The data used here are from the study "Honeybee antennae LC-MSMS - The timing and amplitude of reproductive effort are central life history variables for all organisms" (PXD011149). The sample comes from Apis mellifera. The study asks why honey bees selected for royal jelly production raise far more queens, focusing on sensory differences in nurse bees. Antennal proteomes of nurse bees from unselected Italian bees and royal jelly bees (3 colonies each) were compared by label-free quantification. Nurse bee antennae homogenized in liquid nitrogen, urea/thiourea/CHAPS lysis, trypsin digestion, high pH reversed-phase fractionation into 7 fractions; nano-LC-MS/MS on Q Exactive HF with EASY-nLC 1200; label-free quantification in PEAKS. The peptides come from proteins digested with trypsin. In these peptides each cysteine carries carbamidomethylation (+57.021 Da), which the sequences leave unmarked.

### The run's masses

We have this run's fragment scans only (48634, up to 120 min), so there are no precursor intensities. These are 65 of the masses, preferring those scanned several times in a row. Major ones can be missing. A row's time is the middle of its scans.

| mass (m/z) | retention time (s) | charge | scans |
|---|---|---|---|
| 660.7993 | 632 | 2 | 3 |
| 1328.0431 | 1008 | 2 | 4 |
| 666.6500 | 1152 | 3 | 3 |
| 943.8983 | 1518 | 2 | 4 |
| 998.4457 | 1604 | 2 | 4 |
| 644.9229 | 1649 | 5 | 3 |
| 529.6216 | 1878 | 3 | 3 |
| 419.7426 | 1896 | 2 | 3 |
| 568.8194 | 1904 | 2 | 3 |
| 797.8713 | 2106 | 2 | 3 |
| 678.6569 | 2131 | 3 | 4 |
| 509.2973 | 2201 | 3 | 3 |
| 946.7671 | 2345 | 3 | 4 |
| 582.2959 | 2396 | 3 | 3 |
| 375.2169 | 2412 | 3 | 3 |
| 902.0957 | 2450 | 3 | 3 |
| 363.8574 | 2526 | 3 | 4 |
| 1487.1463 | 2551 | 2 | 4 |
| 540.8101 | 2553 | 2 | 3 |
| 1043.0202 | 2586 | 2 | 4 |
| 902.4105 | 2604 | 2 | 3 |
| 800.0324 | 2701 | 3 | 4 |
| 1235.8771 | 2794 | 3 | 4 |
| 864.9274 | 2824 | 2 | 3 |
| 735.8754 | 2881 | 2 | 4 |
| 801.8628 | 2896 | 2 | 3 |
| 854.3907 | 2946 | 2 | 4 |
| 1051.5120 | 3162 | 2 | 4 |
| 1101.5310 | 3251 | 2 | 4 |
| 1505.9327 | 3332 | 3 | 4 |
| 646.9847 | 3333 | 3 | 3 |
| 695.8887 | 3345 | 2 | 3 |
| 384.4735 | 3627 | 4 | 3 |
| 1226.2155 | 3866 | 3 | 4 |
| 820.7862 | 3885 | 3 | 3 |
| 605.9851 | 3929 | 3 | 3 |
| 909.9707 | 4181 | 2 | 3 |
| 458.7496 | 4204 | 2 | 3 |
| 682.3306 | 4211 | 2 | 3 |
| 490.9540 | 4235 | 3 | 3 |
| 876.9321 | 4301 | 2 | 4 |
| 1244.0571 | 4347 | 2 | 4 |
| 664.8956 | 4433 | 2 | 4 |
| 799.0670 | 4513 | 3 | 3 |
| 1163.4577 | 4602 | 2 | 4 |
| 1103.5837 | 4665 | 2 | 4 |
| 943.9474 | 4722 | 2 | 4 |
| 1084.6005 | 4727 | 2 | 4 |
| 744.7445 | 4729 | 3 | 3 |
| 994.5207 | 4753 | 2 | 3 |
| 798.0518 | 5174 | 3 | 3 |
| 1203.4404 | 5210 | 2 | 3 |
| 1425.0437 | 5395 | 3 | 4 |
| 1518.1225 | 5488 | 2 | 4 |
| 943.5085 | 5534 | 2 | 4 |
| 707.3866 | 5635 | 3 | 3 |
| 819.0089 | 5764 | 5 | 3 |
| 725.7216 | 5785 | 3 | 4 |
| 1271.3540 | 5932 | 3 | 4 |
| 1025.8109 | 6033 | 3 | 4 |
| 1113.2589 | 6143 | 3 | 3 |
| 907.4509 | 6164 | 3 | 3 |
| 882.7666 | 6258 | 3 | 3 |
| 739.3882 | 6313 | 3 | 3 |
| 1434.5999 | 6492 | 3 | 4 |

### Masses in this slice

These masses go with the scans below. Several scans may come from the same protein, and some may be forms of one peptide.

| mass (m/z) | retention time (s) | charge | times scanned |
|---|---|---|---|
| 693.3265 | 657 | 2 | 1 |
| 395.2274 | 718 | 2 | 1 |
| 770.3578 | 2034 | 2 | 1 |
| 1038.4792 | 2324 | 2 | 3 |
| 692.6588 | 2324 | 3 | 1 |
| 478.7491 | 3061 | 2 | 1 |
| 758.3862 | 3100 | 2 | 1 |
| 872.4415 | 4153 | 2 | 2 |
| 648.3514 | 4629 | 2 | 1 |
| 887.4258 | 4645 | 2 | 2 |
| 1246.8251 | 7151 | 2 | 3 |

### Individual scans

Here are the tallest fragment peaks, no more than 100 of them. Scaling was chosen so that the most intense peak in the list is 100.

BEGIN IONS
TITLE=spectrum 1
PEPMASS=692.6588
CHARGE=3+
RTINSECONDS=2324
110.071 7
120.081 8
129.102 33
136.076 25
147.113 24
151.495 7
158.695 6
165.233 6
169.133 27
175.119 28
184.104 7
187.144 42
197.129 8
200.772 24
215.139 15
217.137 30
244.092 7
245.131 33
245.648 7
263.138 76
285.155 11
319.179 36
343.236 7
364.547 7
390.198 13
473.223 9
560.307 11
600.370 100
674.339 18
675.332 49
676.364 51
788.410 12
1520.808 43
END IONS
Likeliest peptide: TLEEIDGCQNQIDGLNEK, probability 90%
What each peak is: 675.332 [y6], 187.144 [a2], 129.102 [y1-H2O], 147.113 [y1], 215.139 [b2], 390.198 [y3], 788.410 [y7], 285.155 [int GLN], 560.307 [y5], 473.223 [b4], 197.129 [b2-H2O]

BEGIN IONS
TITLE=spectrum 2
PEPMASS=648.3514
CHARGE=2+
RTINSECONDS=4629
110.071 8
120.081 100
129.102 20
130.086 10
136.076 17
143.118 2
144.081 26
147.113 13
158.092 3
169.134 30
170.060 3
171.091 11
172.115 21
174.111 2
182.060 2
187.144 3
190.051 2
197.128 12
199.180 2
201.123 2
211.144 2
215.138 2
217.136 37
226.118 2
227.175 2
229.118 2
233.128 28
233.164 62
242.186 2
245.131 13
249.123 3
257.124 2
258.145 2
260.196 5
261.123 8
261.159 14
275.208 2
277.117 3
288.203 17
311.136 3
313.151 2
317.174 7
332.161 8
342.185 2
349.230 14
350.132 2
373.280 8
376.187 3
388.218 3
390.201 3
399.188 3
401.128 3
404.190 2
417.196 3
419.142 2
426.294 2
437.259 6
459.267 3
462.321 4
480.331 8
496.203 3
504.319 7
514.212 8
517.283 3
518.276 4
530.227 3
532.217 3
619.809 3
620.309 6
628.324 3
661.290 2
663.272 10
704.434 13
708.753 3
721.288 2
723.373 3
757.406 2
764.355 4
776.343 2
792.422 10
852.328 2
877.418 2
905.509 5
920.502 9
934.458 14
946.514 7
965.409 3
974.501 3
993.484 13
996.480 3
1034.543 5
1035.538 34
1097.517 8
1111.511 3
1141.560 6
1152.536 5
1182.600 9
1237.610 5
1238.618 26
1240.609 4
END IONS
Likeliest peptide: LFDSESLMLLK, probability 99%
What each peak is: 120.081 [immonium F], 233.164 [a2], 1035.538 [y9], 129.102 [y1-H2O], 261.159 [b2], 147.113 [y1], 704.434 [y6], 130.086 [y1-NH3], 920.502 [y8], 1182.600 [y10], 332.161 [int SLM], 373.280 [y3], 504.319 [y4], 260.196 [y2], 518.276 [y9++], 417.196 [int SESL], 376.187 [b3], 242.186 [y2-H2O], 419.142 [int DSES], 661.290 [b6-H2O], 350.132 [int FDS]

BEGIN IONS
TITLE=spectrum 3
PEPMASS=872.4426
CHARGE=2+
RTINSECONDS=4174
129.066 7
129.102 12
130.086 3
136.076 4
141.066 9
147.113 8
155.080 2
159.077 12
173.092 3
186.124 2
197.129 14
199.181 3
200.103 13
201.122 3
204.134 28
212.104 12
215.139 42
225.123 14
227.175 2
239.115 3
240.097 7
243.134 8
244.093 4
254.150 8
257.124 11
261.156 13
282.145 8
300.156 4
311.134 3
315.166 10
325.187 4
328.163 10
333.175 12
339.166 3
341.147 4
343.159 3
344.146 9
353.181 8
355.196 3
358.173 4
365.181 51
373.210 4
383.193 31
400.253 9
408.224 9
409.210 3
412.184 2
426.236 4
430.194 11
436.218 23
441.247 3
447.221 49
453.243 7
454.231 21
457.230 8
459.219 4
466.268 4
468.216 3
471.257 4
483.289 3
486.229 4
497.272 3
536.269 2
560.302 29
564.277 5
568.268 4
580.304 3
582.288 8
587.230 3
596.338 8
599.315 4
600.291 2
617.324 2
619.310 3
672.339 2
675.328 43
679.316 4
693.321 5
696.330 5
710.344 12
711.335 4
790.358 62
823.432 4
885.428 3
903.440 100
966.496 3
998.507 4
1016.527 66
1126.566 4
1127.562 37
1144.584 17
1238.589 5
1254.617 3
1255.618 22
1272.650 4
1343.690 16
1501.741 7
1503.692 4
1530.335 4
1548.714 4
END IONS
Likeliest peptide: EIGTAQQIIDDINEGK, probability 99%
What each peak is: 903.440 [y8], 1016.527 [y9], 790.358 [y7], 447.221 [y4], 675.328 [y6], 215.139 [a2], 1127.562 [y10-NH3], 383.193 [b4-H2O], 560.302 [y5], 204.134 [y2], 1255.618 [y11-NH3], 454.231 [b5-H2O], 1144.584 [y10], 1343.690 [y12], 225.123 [b2-H2O], 200.103 [int AQ], 159.077 [int GT], 333.175 [y3], 129.102 [y1-H2O], 710.344 [b7-H2O], 430.194 [y4-NH3], 257.124 [int QQ], 315.166 [y3-H2O], 328.163 [int AQQ], 344.146 [int IDD], 141.066 [int GT-H2O], 282.145 [b3-H2O], 582.288 [b6-H2O], 147.113 [y1], 243.134 [b2], 457.230 [int IIDD], 1501.741 [y14], 564.277 [y10-NH3++], 998.507 [y9-H2O], 1272.650 [y11], 300.156 [b3], 244.093 [int NE], 711.335 [b7-NH3], 823.432 [b8-H2O], 358.173 [int GTAQ], 1126.566 [y10-H2O], 343.159 [int DIN], 1254.617 [y11-H2O], 885.428 [y8-H2O], 441.247 [int AQQI], 483.289 [int QQII], 199.181 [int II-CO], 130.086 [y1-NH3], 173.092 [int TA], 227.175 [int II], 600.291 [b6], 186.124 [y2-H2O], 672.339 [y12++], 155.080 [int TA-H2O]

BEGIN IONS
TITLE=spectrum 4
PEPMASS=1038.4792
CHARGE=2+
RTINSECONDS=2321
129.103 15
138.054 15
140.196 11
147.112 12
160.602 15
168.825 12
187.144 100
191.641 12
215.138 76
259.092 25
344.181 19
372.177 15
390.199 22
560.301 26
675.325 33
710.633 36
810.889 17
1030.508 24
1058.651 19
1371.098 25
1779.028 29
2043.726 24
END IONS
The same neutral mass as scan 1, at another charge and at about the same time. The peaks in common include that scan's b2, y1, y3, y5 and y6.
Likeliest peptide: TLEEIDGCQNQIDGLNEK, probability 90%
What each peak is: 187.144 [a2], 215.138 [b2], 675.325 [y6], 560.301 [y5], 259.092 [int EE], 1030.508 [y9], 390.199 [y3], 344.181 [b3], 372.177 [int LEE], 129.103 [y1-H2O], 147.112 [y1]

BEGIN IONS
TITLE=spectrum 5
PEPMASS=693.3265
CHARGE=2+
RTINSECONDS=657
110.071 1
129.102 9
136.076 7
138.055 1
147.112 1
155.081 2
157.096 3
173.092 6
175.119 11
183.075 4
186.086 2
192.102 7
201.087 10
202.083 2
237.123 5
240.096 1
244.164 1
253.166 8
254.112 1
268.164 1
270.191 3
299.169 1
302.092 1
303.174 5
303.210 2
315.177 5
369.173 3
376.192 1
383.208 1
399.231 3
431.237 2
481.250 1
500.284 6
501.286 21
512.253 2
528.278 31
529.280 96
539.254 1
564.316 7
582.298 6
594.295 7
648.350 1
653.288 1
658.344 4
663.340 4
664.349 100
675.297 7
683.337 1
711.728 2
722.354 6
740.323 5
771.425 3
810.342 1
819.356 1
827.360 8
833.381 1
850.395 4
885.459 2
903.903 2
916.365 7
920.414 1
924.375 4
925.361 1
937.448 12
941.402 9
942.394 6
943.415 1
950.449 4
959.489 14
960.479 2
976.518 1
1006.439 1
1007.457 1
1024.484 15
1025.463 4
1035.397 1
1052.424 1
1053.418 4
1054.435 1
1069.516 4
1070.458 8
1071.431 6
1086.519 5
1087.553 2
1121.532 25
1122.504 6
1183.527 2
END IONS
Likeliest peptide: YTPSSQQYQQR, probability 99%
What each peak is: 1121.532 [y9], 1024.484 [y8], 937.448 [y7], 175.119 [y1], 136.076 [immonium Y], 594.295 [y4], 722.354 [y5], 303.174 [y2], 237.123 [a2], 431.237 [y3], 920.414 [y7-NH3], 1007.457 [y8-NH3], 833.381 [y6-NH3]

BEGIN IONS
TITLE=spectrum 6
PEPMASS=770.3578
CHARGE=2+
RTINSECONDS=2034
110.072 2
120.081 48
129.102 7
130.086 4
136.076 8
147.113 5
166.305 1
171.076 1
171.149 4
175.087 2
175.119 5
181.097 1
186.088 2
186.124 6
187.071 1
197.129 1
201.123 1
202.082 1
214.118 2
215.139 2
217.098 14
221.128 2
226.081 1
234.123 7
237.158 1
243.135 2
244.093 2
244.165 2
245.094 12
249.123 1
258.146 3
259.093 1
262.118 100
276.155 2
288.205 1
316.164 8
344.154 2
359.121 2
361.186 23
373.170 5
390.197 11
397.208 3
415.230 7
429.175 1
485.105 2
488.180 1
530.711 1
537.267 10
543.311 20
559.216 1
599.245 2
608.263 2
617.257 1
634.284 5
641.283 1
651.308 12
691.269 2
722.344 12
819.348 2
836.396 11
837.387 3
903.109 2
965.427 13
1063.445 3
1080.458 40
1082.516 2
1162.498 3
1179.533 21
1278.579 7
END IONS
Likeliest peptide: FNVVDENANFNEK, probability 99%
What each peak is: 262.118 [b2], 120.081 [immonium F], 1080.458 [y9], 361.186 [b3], 1179.533 [y10], 965.427 [y8], 245.094 [b2-NH3], 651.308 [y5], 722.344 [y6], 836.396 [y7], 390.197 [y3], 537.267 [y4], 129.102 [y1-H2O], 234.123 [a2], 186.124 [int NV-CO], 634.284 [y5-NH3], 373.170 [y3-NH3], 147.113 [y1], 130.086 [y1-NH3], 1162.498 [y10-NH3], 258.146 [y2-H2O], 276.155 [y2], 214.118 [int NV], 244.093 [int EN], 359.121 [int DEN], 186.088 [int NA], 226.081 [int EN-H2O], 429.175 [int ENAN]

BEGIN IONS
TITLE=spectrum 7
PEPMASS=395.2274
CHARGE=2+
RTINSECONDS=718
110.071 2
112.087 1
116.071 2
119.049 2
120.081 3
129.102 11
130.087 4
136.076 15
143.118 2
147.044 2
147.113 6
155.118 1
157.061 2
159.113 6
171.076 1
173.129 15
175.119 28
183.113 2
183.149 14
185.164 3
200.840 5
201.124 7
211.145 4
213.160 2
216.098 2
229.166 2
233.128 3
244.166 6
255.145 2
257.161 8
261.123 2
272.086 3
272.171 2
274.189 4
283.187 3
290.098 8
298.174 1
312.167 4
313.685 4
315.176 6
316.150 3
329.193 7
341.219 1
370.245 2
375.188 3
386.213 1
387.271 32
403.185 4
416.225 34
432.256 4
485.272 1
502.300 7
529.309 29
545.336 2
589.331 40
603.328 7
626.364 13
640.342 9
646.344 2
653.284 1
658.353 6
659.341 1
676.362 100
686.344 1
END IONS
Likeliest peptide: ISSDIVR, probability 95% / LSSDIVR, probability 5%
These differ only by I and L, which have the same mass.
What each peak is for the first candidate: 676.362 [y6], 589.331 [y5], 387.271 [y3], 175.119 [y1], 173.129 [a2], 290.098 [int SSD], 257.161 [y2-NH3], 502.300 [y4], 201.124 [b2], 658.353 [y6-H2O], 274.189 [y2], 403.185 [b4], 316.150 [int SDI], 375.188 [a4], 272.086 [int SSD-H2O], 185.164 [int IV-CO], 183.113 [b2-H2O], 370.245 [y3-NH3], 213.160 [int IV], 112.087 [immonium R-NH3], 659.341 [y6-NH3], 485.272 [y4-NH3]

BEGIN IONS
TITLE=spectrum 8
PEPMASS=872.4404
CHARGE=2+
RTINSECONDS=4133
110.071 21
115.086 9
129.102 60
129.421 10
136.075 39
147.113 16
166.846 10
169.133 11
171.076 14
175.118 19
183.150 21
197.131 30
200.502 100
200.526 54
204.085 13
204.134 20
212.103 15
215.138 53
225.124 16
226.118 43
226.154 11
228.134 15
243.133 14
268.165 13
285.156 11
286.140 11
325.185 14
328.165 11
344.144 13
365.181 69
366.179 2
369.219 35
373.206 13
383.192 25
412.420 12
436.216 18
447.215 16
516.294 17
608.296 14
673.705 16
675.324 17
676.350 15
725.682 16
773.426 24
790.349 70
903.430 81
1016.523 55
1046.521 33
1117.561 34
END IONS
Same precursor as scan 3. Recurring here: scan 3's b2, y1, y2, y4, y6, y7, y8 and y9.
Likeliest peptide: EIGTAQQIIDDINEGK, probability 99%
What each peak is: 903.430 [y8], 790.349 [y7], 129.102 [y1-H2O], 1016.523 [y9], 215.138 [a2], 383.192 [b4-H2O], 204.134 [y2], 675.324 [y6], 447.215 [y4], 225.124 [b2-H2O], 147.113 [y1], 243.133 [b2], 344.144 [int IDD]

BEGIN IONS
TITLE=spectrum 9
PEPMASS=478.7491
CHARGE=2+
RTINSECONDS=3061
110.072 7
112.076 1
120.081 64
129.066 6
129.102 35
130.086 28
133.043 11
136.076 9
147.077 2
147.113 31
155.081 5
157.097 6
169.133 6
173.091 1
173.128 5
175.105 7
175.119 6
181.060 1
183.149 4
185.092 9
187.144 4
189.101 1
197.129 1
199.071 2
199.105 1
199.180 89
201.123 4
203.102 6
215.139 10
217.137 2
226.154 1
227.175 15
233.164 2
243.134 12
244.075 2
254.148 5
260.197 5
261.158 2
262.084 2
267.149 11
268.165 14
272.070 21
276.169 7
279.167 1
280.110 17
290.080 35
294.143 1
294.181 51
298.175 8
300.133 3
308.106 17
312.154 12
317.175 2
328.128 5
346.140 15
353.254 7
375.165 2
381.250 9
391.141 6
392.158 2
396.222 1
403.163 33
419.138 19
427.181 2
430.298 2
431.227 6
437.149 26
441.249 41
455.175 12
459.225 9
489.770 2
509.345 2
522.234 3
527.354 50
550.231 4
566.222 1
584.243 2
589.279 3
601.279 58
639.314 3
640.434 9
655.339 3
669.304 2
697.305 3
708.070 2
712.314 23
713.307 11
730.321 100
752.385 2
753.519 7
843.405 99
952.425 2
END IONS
Likeliest peptide: ILECFFK, probability 99%
What each peak is: 730.321 [y5], 843.405 [y6], 199.180 [a2], 120.081 [immonium F], 601.279 [y4], 294.181 [y2], 441.249 [y3], 290.080 [int EC], 129.102 [y1-H2O], 403.163 [int LEC], 147.113 [y1], 130.086 [y1-NH3], 437.149 [int ECF], 712.314 [y5-H2O], 272.070 [int EC-H2O], 419.138 [int ECF-H2O], 280.110 [int CF-CO], 308.106 [int CF], 227.175 [b2], 455.175 [int CFF], 243.134 [int LE], 133.043 [immonium C(cam)], 215.139 [int LE-CO], 276.169 [y2-H2O], 550.231 [int LECF], 262.084 [int EC-CO]

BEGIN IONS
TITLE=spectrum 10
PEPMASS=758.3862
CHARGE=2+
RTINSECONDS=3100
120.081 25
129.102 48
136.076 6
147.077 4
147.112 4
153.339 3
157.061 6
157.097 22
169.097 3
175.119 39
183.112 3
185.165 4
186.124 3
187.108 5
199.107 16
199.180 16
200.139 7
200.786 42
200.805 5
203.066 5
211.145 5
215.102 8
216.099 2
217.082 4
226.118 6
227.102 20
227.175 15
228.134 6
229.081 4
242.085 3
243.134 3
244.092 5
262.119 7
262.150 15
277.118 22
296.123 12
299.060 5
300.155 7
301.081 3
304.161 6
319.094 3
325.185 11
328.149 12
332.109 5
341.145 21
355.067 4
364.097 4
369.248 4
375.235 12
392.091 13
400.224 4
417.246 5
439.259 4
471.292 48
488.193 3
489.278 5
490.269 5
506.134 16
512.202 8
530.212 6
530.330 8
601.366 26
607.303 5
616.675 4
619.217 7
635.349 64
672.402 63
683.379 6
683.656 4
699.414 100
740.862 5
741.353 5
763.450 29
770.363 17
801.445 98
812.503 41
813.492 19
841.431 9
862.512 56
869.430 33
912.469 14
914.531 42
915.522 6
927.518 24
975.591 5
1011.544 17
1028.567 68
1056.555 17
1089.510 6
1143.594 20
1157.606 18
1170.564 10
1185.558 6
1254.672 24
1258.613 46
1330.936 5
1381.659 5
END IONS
Likeliest peptide: SSSPENLEAALIER, probability 99%
What each peak is: 801.445 [y7], 1028.567 [y9], 672.402 [y6], 914.531 [y8], 175.119 [y1], 601.366 [y5], 1254.672 [y11], 341.145 [b4-H2O], 1157.606 [y10], 1011.544 [y9-NH3], 530.330 [y4], 304.161 [y2], 157.061 [b2-H2O], 417.246 [y3], 244.092 [b3-H2O], 147.077 [a2], 369.248 [int AALI], 400.224 [y3-NH3], 488.193 [b5]

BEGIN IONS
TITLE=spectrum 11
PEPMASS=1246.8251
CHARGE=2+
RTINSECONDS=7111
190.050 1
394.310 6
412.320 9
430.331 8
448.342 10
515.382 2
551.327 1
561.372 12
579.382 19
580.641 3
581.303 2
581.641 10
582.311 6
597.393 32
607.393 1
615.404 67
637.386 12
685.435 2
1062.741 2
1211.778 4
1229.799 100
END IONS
Likeliest peptide: no peptide assigned

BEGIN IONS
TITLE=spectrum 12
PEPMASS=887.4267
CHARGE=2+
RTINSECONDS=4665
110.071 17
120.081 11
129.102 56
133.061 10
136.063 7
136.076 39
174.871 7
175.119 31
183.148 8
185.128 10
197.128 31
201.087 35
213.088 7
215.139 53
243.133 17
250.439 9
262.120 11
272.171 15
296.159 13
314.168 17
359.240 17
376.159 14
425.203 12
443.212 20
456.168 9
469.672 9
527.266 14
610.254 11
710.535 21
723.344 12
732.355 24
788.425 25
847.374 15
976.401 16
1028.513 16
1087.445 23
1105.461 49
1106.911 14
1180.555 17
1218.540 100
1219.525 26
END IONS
Likeliest peptide: EIAEILEEDEEDALR, probability 99%
What each peak is: 1218.540 [y10], 215.139 [a2], 1105.461 [y9], 201.087 [int AE], 175.119 [y1], 732.355 [y6], 1087.445 [y9-H2O], 443.212 [b4], 314.168 [b3], 359.240 [y3], 243.133 [b2], 847.374 [y7], 296.159 [b3-H2O], 425.203 [b4-H2O], 185.128 [int IA]

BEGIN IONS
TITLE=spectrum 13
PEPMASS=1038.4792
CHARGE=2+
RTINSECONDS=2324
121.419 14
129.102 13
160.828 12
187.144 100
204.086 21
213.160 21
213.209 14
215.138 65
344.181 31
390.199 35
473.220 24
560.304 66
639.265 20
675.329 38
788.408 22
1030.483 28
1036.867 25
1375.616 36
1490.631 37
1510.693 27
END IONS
Same precursor as scan 4 and at about the same time. Shared peaks include scan 4's b2, b3, y3, y5 and y6.
Likeliest peptide: TLEEIDGCQNQIDGLNEK, probability 99%
What each peak is: 187.144 [a2], 560.304 [y5], 215.138 [b2], 675.329 [y6], 1490.631 [y13], 1375.616 [y12], 390.199 [y3], 344.181 [b3], 473.220 [b4], 788.408 [y7], 129.102 [y1-H2O]

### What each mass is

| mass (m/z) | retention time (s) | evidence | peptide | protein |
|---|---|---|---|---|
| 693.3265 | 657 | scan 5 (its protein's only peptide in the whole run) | YTPSSQQYQQR | Cuticular protein 19 precursor (A0A7M6UD75) (rests on one peptide) |
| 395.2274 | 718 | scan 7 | ISSDIVR | Obp17 |
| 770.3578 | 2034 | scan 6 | FNVVDENANFNEK | Obp17 |
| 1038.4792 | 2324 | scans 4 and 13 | TLEEIDGCQNQIDGLNEK | Protein SET isoform X1 (A0A7M7FYZ3) |
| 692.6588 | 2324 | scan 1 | TLEEIDGCQNQIDGLNEK | Protein SET isoform X1 (A0A7M7FYZ3) |
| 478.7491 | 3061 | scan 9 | ILECFFK | Obp17 |
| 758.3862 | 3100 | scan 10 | SSSPENLEAALIER | Coiled-coil and C2 domain-containing protein 1-like isoform X1 (A0A7M7LPX7) |
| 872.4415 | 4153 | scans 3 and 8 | EIGTAQQIIDDINEGK | Obp17 |
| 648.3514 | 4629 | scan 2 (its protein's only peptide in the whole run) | LFDSESLMLLK | Eukaryotic translation initiation factor 3 subunit I (A0A7M7R5N5) (rests on one peptide) |
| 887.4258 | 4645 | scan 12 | EIAEILEEDEEDALR | Protein SET isoform X1 (A0A7M7FYZ3) |
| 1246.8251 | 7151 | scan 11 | not assigned | - |

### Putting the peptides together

- Scans 1, 4, 12 and 13: 2 peptides of Protein SET isoform X1 (724665, A0A7M7FYZ3). These scans cover residues 32-49 and 92-106 of its 314 residues.
- Scans 3, 6, 7, 8 and 9: 4 peptides of OBP17 (Obp17, A0A7M6UUL3). These scans cover residues 36-51, 70-89 and 119-125 of its 135 residues.